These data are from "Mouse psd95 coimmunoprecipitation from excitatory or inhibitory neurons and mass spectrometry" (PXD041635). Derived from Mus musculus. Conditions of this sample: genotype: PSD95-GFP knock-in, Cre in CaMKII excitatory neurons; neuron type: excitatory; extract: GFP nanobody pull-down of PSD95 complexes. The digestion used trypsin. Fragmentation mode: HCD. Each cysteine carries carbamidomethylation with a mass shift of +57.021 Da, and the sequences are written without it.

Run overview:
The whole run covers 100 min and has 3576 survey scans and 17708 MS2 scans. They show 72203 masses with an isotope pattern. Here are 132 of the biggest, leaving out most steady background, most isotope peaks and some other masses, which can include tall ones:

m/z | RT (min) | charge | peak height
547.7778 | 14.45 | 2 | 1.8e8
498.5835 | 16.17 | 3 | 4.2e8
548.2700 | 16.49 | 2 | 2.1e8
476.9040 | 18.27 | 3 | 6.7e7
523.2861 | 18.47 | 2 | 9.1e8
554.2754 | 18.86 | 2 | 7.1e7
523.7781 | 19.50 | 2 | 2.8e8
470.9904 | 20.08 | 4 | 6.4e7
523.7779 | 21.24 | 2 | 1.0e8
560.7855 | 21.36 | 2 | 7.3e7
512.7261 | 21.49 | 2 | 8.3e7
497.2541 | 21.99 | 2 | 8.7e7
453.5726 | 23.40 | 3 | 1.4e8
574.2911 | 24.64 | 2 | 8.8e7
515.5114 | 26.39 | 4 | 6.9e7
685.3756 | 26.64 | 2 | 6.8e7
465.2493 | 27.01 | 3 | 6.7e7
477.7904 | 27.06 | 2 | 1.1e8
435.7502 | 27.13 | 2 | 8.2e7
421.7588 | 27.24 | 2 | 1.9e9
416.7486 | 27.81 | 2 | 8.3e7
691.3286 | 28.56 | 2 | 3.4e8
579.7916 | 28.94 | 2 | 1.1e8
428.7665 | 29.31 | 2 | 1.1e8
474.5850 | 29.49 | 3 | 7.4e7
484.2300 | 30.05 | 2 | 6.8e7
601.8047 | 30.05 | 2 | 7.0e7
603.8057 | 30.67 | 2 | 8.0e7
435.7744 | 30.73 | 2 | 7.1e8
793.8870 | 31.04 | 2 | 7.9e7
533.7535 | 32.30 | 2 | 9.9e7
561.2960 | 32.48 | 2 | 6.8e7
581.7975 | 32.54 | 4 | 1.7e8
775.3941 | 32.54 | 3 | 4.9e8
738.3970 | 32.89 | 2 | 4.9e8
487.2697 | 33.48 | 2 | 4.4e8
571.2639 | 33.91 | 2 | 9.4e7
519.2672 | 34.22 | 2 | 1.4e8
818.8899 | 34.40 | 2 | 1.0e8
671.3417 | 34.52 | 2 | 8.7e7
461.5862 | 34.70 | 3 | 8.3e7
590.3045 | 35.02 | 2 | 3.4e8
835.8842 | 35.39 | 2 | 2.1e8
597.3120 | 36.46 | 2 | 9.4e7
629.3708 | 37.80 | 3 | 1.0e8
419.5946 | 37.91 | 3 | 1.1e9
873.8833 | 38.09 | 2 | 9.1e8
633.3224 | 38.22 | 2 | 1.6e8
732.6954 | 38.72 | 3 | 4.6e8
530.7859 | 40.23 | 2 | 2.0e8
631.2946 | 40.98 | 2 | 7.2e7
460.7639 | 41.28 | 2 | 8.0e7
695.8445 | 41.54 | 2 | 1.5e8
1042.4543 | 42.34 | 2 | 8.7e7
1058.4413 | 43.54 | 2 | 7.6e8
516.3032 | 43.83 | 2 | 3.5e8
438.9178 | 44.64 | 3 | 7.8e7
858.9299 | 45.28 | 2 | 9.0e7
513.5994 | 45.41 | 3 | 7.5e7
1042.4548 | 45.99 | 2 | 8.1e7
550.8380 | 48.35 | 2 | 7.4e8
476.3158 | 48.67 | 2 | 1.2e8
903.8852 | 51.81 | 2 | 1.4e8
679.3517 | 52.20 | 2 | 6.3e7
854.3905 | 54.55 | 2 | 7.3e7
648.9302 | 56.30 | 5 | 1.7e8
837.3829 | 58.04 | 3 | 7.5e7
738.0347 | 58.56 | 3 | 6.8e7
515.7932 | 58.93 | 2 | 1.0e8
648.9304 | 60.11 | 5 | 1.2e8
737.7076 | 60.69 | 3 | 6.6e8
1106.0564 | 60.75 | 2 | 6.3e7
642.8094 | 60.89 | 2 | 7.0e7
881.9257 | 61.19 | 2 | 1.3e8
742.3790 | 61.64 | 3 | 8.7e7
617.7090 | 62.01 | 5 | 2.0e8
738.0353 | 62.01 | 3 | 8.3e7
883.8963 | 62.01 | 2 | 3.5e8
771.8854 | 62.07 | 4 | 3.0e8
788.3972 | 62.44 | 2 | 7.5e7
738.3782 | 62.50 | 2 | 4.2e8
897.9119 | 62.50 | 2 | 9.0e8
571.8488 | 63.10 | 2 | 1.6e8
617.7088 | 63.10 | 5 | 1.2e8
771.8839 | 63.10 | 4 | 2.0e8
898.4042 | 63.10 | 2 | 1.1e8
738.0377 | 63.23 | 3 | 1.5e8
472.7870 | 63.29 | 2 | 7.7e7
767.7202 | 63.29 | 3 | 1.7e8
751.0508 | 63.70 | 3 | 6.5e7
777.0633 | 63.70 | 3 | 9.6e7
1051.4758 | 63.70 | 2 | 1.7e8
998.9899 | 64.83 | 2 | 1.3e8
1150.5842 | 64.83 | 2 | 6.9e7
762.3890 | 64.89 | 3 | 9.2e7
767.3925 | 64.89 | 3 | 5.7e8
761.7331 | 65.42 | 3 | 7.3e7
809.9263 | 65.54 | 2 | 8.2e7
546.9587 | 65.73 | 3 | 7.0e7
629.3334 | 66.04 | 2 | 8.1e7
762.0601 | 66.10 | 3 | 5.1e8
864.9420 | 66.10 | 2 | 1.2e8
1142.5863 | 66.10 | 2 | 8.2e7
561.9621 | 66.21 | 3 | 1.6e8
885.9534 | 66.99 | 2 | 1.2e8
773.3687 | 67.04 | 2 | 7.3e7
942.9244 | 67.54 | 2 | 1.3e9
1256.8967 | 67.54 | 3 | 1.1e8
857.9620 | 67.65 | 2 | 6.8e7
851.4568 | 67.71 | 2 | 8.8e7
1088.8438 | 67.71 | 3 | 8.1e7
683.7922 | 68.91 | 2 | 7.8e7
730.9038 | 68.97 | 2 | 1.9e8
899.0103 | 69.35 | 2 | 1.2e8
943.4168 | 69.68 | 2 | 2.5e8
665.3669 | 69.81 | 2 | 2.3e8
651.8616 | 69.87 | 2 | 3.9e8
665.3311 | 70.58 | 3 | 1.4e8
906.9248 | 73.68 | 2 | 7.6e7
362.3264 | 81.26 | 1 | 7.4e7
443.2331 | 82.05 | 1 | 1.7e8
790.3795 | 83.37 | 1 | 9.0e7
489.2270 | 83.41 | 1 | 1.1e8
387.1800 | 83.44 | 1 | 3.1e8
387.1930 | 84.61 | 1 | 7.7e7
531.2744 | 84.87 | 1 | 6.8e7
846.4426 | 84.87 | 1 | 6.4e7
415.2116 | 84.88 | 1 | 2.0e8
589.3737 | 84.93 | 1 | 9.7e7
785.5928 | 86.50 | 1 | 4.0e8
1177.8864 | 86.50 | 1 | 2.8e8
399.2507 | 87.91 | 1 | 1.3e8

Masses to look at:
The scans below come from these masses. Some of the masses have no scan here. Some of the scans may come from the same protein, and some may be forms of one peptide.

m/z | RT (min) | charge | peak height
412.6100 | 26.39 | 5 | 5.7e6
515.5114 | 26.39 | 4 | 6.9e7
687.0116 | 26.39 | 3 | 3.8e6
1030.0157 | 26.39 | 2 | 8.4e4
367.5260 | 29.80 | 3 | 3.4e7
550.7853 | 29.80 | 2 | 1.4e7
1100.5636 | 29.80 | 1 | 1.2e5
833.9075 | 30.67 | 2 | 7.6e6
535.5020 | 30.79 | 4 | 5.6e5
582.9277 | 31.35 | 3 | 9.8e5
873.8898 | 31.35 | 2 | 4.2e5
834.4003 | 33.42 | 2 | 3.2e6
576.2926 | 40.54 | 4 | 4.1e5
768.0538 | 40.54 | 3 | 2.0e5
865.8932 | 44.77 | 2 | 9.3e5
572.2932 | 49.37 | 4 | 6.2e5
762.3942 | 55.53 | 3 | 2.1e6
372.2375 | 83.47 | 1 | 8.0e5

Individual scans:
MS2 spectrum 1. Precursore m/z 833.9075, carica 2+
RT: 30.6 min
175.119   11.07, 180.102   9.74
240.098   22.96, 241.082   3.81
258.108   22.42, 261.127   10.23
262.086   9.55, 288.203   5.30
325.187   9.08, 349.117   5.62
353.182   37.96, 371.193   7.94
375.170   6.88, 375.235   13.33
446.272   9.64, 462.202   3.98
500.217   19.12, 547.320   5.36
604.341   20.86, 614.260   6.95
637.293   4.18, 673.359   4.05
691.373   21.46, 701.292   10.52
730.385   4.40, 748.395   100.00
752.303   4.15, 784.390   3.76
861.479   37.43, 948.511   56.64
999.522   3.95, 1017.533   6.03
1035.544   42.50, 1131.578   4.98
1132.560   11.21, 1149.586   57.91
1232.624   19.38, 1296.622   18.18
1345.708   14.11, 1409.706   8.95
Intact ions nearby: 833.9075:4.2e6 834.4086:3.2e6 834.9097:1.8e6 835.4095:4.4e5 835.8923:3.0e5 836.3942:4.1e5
Ions assigned:
ion	m/z
y1	175.119
b2-H2O	240.098
b2-NH3	241.082
b2	258.108
int(LM[+15.9949])	261.127
int(M[+15.9949]N)	262.086
y2	288.203
int(M[+15.9949]NS)	349.117
b3-H2O	353.182
b3	371.193
int(LM[+15.9949]N)	375.170
y3	375.235
y4	446.272
int(LM[+15.9949]NS)	462.202
b4-H2O	500.217
y5	547.320
y6	604.341
b5-H2O	614.260
y7-H2O	673.359
y7	691.373
b6-H2O	701.292
y8-H2O	730.385
y8	748.395
y9	861.479
y10	948.511
y11-H2O	1017.533
y11	1035.544
y12-H2O	1131.578
y12-NH3	1132.560
y12	1149.586
y13-CH4SO	1232.624
y13	1296.622
y14-CH4SO	1345.708
y14	1409.706
Match: EQLM[+15.9949]NSSLGSGTASLR
Estimated probability: 0.99
Protein: Disks large homolog 4 (Dlg4, Q62108)

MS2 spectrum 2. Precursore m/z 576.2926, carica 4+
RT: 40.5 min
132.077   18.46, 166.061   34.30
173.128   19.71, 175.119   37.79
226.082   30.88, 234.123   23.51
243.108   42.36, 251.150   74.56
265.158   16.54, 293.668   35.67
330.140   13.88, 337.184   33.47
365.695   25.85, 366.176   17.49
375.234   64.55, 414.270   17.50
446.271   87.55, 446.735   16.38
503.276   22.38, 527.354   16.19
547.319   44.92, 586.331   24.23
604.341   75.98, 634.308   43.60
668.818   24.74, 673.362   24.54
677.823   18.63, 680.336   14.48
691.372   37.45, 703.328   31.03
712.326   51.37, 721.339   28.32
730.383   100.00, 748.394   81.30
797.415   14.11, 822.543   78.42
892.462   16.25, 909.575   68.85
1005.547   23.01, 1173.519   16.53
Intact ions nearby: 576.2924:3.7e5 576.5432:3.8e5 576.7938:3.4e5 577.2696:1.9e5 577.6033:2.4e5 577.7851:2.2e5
Against scan 1, this peptide measures about 635.34 Da heavier. Shared peaks include scan 1's y1, y3, y4, y5, y6, y7 and y8.
Ions assigned:
ion	m/z
y1	175.119
b2	251.150
y5-H2O++	265.158
y6-H2O++	293.668
y7-H2O++	337.184
y8-H2O++	365.695
b3	366.176
y3	375.234
y4	446.271
b7++	446.735
b8++	503.276
y5	547.319
y6-H2O	586.331
y6	604.341
b10++	634.308
b11-H2O++	668.818
y7-H2O	673.362
b11++	677.823
y7	691.372
b12++	721.339
y8-H2O	730.383
y8	748.394
b7	892.462
b8	1005.547
Match: IHDLREQLM[+15.9949]N[+0.9840]SSLGSGTASLR
Estimated probability: 0.99
Protein: Disks large homolog 4 (Dlg4, Q62108)

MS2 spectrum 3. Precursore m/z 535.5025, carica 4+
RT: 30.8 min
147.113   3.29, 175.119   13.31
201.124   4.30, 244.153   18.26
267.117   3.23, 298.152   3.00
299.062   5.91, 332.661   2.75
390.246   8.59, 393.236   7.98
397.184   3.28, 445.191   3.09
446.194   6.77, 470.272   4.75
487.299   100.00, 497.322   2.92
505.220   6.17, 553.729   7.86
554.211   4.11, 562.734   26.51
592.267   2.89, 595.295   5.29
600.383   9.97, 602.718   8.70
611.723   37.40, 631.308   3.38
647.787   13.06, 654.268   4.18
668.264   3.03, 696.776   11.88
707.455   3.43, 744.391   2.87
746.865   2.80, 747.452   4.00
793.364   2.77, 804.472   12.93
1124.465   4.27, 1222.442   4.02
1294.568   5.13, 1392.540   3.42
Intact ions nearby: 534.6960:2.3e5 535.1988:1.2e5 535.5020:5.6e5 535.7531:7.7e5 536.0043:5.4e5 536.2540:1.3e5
Ions assigned:
ion	m/z
y1	175.119
y4++	244.153
b5++	298.152
b6-H3PO4++	332.661
y3	390.246
b3	393.236
b7-H3PO4++	397.184
int(TDDI)	445.191
y4-NH3	470.272
y4	487.299
b9-H3PO4++	505.220
b9++	554.211
b10-H3PO4++	562.734
b5	595.295
y5	600.383
b10-H2O++	602.718
b10++	611.723
b12-H3PO4++	647.787
b11++	668.264
b12++	696.776
y6	747.452
b7-H3PO4	793.364
y7	804.472
b10-H3PO4	1124.465
b10	1222.442
b12-H3PO4	1294.568
b12	1392.540
Match: RVHSDS[+79.9663]ETDDIGFIPSKR
Estimated probability: 0.98
Protein: Disks large homolog 4 (Dlg4, Q62108)

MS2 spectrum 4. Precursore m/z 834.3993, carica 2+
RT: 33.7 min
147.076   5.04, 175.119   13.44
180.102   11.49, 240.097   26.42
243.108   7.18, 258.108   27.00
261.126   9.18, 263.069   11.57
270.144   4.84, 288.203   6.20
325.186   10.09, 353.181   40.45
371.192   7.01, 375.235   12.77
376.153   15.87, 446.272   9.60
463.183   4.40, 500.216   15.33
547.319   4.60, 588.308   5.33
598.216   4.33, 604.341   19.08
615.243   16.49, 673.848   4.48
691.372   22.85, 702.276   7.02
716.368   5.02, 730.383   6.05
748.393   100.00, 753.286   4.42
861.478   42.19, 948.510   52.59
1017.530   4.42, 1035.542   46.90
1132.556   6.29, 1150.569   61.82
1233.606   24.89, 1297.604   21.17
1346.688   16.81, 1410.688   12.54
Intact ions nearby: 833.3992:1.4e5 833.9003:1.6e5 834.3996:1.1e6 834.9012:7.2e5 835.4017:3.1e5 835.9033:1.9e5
Relative to scan 1, the neutral mass is about 0.98 Da heavier. Shared peaks include scan 1's y4, y5, y6, y7, y8, y9, y10 and y11. Shifted by that mass: that scan's y12 to 1150.569, y13 to 1297.604, y14 to 1410.688.
Ions assigned:
ion	m/z
y1	175.119
b2-H2O	240.097
b2	258.108
int(LM[+15.9949])	261.126
int(M[+15.9949]N[+0.9840])	263.069
y2	288.203
b3-H2O	353.181
b3	371.192
y3	375.235
int(LM[+15.9949]N[+0.9840])	376.153
y4	446.272
int(LM[+15.9949]N[+0.9840]S)	463.183
b4-H2O	500.216
y5	547.319
y6	604.341
b5-H2O	615.243
y7	691.372
b6-H2O	702.276
y8-H2O	730.383
y8	748.393
y9	861.478
y10	948.510
y11-H2O	1017.530
y11	1035.542
y12-H2O	1132.556
y12	1150.569
y13-CH4SO	1233.606
y13	1297.604
y14-CH4SO	1346.688
y14	1410.688
Match: EQLM[+15.9949]N[+0.9840]SSLGSGTASLR
Estimated probability: 0.99
Protein: Disks large homolog 4 (Dlg4, Q62108)

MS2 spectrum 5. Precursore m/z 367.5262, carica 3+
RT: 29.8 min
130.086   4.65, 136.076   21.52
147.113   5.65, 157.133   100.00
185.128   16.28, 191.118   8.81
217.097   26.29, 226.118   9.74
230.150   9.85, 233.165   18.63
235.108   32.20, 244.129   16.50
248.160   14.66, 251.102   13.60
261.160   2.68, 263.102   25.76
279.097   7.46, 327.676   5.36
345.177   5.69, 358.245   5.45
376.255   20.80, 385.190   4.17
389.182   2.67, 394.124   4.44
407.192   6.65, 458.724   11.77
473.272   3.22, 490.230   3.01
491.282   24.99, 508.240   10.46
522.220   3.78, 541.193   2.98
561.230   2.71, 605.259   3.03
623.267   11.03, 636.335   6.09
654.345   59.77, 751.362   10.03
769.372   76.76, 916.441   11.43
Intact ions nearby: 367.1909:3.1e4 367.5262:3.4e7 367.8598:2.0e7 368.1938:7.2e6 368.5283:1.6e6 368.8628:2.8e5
Ions assigned:
ion	m/z
y1-NH3	130.086
imm Y	136.076
y1	147.113
a2	157.133
b2	185.128
y2-H2O	230.150
int(LF-CO)	233.165
int(FD-CO)	235.108
int(DK)	244.129
y2	248.160
int(DY-CO)	251.102
int(LF)	261.160
int(FD)	263.102
int(DY)	279.097
y5++	327.676
int(DKT)	345.177
y3-H2O	358.245
y3	376.255
y6++	385.190
int(DYD)	394.124
int(YDK)	407.192
y7++	458.724
y4-H2O	473.272
y4	491.282
int(YDKT)	508.240
int(DYDK)	522.220
int(FDYD)	541.193
y5-H2O	636.335
y5	654.345
y6-H2O	751.362
y6	769.372
y7	916.441
Match: ALFDYDKTK
Estimated probability: 0.99
Protein: Disks large homolog 4 (Dlg4, Q62108) (or a close relative)

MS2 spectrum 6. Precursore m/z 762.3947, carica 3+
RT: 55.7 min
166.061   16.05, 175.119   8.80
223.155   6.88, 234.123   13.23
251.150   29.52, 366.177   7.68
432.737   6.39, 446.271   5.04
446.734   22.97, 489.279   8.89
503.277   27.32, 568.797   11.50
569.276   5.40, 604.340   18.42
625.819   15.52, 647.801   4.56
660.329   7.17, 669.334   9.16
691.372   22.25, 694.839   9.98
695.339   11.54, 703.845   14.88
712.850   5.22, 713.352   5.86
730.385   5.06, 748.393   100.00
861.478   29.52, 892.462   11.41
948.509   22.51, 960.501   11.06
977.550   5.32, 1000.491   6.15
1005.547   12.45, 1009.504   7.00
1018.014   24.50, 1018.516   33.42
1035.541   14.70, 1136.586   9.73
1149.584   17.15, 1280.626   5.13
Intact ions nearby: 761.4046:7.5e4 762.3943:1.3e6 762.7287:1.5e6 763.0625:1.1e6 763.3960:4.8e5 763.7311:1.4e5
Compared with scan 2, this peptide measures about 16.98 Da lighter. Shared peaks include scan 2's b7++, b8, b8++, y1, y4, y6, y7 and y8. Shifted by that mass, divided by the ion's charge: that scan's b10++ to 625.819, b11++ to 669.334, b12++ to 712.850.
Ions assigned:
ion	m/z
y1	175.119
a2	223.155
b2	251.150
b3	366.177
y4	446.271
b7++	446.734
b8++	503.277
b9++	568.797
y6	604.340
b10++	625.819
b11-H2O++	660.329
b11++	669.334
y7	691.372
b12-H2O++	703.845
b12++	712.850
b12++ isotope	713.352
y8-H2O	730.385
y8	748.393
y9	861.478
b7	892.462
y10	948.509
y18++	960.501
a8	977.550
b8	1005.547
y19-NH3++	1009.504
y19++	1018.014
y11-NH3	1018.516
y11	1035.541
b9	1136.586
y12	1149.584
y13	1280.626
Match: IHDLREQLMNSSLGSGTASLR
Estimated probability: 0.99
Protein: Disks large homolog 4 (Dlg4, Q62108)

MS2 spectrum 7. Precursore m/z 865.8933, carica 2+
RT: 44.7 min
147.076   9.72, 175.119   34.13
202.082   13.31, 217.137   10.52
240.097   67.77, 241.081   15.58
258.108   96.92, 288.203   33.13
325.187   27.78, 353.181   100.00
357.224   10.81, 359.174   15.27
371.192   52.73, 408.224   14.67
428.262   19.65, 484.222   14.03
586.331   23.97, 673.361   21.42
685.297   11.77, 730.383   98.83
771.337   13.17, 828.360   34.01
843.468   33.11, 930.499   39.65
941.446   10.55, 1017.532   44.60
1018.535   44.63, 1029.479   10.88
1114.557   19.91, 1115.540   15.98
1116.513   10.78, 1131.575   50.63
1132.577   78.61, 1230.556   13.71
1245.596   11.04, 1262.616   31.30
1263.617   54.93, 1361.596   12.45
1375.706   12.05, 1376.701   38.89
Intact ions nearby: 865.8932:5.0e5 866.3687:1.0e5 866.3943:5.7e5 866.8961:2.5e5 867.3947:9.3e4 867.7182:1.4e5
Against scan 1, the neutral mass is about 63.97 Da heavier. Shared peaks include that scan's b2, b3, y1 and y2.
Ions assigned:
ion	m/z
y1	175.119
int(NS)	202.082
b2-H2O	240.097
b2-NH3	241.081
b2	258.108
y2	288.203
b3-H2O	353.181
y3-H3PO4	357.224
int(LMN)	359.174
b3	371.192
y4-H3PO4	428.262
b4-H2O	484.222
y6-H3PO4	586.331
y7-H3PO4	673.361
b6-H2O	685.297
y8-H3PO4	730.383
y7	771.337
y8	828.360
y9-H3PO4	843.468
y10-H3PO4	930.499
y9	941.446
y11-H3PO4	1017.532
y11-H3PO4 isotope	1018.535
y12-H3PO4	1131.575
y13-H3PO4	1262.616
y14-H3PO4	1375.706
Match: EQLMNSSLGSGTAS[+79.9663]LR
Estimated probability: 0.98
Protein: Disks large homolog 4 (Dlg4, Q62108)

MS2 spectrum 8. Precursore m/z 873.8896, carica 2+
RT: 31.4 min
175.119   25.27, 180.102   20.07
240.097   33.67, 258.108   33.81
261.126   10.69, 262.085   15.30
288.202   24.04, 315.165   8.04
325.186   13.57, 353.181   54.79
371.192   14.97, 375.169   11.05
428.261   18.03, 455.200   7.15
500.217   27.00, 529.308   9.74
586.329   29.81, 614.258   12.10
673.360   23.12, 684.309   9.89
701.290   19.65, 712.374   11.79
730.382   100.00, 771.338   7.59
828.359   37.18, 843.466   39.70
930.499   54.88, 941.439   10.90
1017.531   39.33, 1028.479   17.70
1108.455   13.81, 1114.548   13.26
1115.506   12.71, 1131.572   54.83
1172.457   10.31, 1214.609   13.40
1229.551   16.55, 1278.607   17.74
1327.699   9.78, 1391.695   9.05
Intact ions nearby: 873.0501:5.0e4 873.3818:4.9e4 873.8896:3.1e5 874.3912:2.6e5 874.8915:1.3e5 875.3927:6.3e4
Relative to scan 7, the neutral mass is about 15.99 Da heavier. Shared peaks include scan 7's b2, b3, y1, y2, y7, y8 and y9.
Ions assigned:
ion	m/z
y1	175.119
b2-H2O	240.097
b2	258.108
int(LM[+15.9949])	261.126
int(M[+15.9949]N)	262.085
y2	288.202
int(LGSG)	315.165
b3-H2O	353.181
b3	371.192
int(LM[+15.9949]N)	375.169
y4-H3PO4	428.261
y3	455.200
b4-H2O	500.217
y5-H3PO4	529.308
y6-H3PO4	586.329
b5-H2O	614.258
y7-H3PO4	673.360
y6	684.309
b6-H2O	701.290
y8-H3PO4	730.382
y7	771.338
y8	828.359
y9-H3PO4	843.466
y10-H3PO4	930.499
y9	941.439
y11-H3PO4	1017.531
y10	1028.479
y11	1115.506
y12-H3PO4	1131.572
y12	1229.551
y13-H3PO4	1278.607
y14-H3PO4	1391.695
Match: EQLM[+15.9949]NSSLGSGTAS[+79.9663]LR
Estimated probability: 0.98
Protein: Disks large homolog 4 (Dlg4, Q62108)

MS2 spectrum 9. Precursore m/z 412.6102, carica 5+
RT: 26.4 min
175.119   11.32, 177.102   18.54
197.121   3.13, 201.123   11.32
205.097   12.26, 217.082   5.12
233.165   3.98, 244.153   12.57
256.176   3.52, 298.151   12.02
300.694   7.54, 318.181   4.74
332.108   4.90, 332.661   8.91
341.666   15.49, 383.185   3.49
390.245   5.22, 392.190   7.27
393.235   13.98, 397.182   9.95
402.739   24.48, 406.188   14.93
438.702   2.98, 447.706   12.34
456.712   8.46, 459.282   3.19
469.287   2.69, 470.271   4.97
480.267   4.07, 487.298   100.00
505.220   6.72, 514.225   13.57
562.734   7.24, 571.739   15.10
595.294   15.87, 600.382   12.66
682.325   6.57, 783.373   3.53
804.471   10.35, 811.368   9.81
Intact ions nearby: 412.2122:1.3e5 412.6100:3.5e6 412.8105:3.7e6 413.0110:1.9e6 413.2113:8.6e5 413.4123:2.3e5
Relative to scan 3, the neutral mass is about 79.97 Da lighter. Shared peaks include scan 3's b5, b5++, y1, y3, y4, y4++, y5 and y7. Moved by the same mass, divided by the ion's charge: scan 3's b9++ to 514.225, b10++ to 571.739.
Ions assigned:
ion	m/z
y1	175.119
int(GF-CO)	177.102
b3++	197.121
int(GF)	205.097
int(SE)	217.082
y4++	244.153
b2	256.176
b5++	298.151
y5++	300.694
int(IGF)	318.181
int(DSE)	332.108
b6-H2O++	332.661
b6++	341.666
y3	390.245
b3	393.235
b7-H2O++	397.182
y7++	402.739
b7++	406.188
b8-H2O++	447.706
b8++	456.712
y8++	459.282
y4-H2O	469.287
y4-NH3	470.271
b4	480.267
y4	487.298
b9-H2O++	505.220
b9++	514.225
b10-H2O++	562.734
b10++	571.739
b5	595.294
y5	600.382
b6	682.325
a7	783.373
y7	804.471
b7	811.368
Match: RVHSDSETDDIGFIPSKR
Estimated probability: 0.99
Protein: Disks large homolog 4 (Dlg4, Q62108)

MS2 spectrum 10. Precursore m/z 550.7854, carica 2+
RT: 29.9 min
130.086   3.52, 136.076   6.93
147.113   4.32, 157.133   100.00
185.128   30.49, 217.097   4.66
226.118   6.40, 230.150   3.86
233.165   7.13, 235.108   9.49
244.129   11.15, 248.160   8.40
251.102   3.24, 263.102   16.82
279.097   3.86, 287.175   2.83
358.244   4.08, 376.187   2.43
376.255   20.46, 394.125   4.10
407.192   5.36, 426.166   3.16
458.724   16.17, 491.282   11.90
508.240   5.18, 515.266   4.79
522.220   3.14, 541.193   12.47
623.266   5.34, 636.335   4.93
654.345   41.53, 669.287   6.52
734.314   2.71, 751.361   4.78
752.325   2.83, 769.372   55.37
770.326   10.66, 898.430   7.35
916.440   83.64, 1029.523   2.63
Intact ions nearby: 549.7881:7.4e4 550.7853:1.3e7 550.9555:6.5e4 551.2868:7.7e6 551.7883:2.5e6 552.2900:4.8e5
Same neutral mass as scan 5, at another charge and at about the same time. Shared peaks include scan 5's y1, y2, y3, y4, y5, y6, y7 and y7++.
Ions assigned:
ion	m/z
y1-NH3	130.086
imm Y	136.076
y1	147.113
a2	157.133
b2	185.128
y2-H2O	230.150
int(FD-CO)	235.108
int(DK)	244.129
y2	248.160
int(DY-CO)	251.102
int(FD)	263.102
int(DY)	279.097
y3-H2O	358.244
y6-H2O++	376.187
y3	376.255
int(DYD)	394.125
int(YDK)	407.192
int(FDY)	426.166
y7++	458.724
y4	491.282
int(YDKT)	508.240
y8++	515.266
int(DYDK)	522.220
int(FDYD)	541.193
y5-H2O	636.335
y5	654.345
y6-H2O	751.361
y6	769.372
y7-H2O	898.430
y7	916.440
y8	1029.523
Match: ALFDYDKTK
Estimated probability: 0.99
Protein: Disks large homolog 4 (Dlg4, Q62108) (or a close relative)

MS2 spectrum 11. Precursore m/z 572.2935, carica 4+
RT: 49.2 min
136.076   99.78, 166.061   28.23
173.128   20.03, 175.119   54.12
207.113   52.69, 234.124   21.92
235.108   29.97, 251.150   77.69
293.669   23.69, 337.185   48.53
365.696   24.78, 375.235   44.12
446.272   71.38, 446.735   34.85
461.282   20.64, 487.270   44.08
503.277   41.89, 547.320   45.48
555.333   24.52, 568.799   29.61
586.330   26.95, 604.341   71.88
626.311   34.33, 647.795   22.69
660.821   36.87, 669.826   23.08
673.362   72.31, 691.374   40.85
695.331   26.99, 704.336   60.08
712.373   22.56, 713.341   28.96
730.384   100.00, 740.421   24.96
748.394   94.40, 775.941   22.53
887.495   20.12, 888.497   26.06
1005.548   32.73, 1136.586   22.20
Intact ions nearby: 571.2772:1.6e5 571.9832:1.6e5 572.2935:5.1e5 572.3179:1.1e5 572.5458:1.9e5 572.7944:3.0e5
Relative to scan 6, the neutral mass is about 0.98 Da heavier. The peaks in common include scan 6's b8++, b9, b9++, y1, y4, y6, y7 and y8. Shifted by that mass, divided by the ion's charge: scan 6's b10++ to 626.311, b11++ to 669.826, b12++ to 713.341.
Ions assigned:
ion	m/z
y1	175.119
b2	251.150
y6-H2O++	293.669
y7-H2O++	337.185
y8-H2O++	365.696
y3	375.235
y4	446.272
b7++	446.735
b8++	503.277
y5	547.320
b9++	568.799
y6-H2O	586.330
y6	604.341
b10++	626.311
b11-H2O++	660.821
b11++	669.826
y7-H2O	673.362
y7	691.374
b12-H2O++	704.336
b12++	713.341
y8-H2O	730.384
y8	748.394
b8	1005.548
b9	1136.586
Match: IHDLREQLMN[+0.9840]SSLGSGTASLR
Estimated probability: 0.98
Protein: Disks large homolog 4 (Dlg4, Q62108)

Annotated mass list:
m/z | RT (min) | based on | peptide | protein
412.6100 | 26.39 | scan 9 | RVHSDSETDDIGFIPSKR | Dlg4
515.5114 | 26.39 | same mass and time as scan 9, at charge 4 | RVHSDSETDDIGFIPSKR | Dlg4
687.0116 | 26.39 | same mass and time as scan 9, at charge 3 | RVHSDSETDDIGFIPSKR | Dlg4
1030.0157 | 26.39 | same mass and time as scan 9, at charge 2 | RVHSDSETDDIGFIPSKR | Dlg4
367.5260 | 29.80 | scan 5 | ALFDYDKTK | Dlg4 (or a close relative)
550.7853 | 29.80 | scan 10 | ALFDYDKTK | Dlg4 (or a close relative)
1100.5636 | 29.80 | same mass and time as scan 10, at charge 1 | ALFDYDKTK | Dlg4 (or a close relative)
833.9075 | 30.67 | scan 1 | EQLM[+15.9949]NSSLGSGTASLR | Dlg4
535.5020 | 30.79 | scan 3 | RVHSDS[+79.9663]ETDDIGFIPSKR | Dlg4
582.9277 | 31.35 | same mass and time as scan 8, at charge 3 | EQLM[+15.9949]NSSLGSGTAS[+79.9663]LR | Dlg4
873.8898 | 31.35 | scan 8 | EQLM[+15.9949]NSSLGSGTAS[+79.9663]LR | Dlg4
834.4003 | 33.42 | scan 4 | EQLM[+15.9949]N[+0.9840]SSLGSGTASLR | Dlg4
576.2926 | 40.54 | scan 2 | IHDLREQLM[+15.9949]N[+0.9840]SSLGSGTASLR | Dlg4
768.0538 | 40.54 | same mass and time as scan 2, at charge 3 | IHDLREQLM[+15.9949]N[+0.9840]SSLGSGTASLR | Dlg4
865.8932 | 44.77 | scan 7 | EQLMNSSLGSGTAS[+79.9663]LR | Dlg4
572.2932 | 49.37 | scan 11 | IHDLREQLMN[+0.9840]SSLGSGTASLR | Dlg4
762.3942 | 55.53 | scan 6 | IHDLREQLMNSSLGSGTASLR | Dlg4
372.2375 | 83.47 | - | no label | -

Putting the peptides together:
- Scans 1, 2, 3, 4, 5, 6, 7, 8, 9, 10 and 11: 4 peptides of Disks large homolog 4 (Dlg4, Q62108). These scans cover residues 404-424, 435-443 and 475-492 of its 724 residues. 1 of the peptides could also come from a close relative.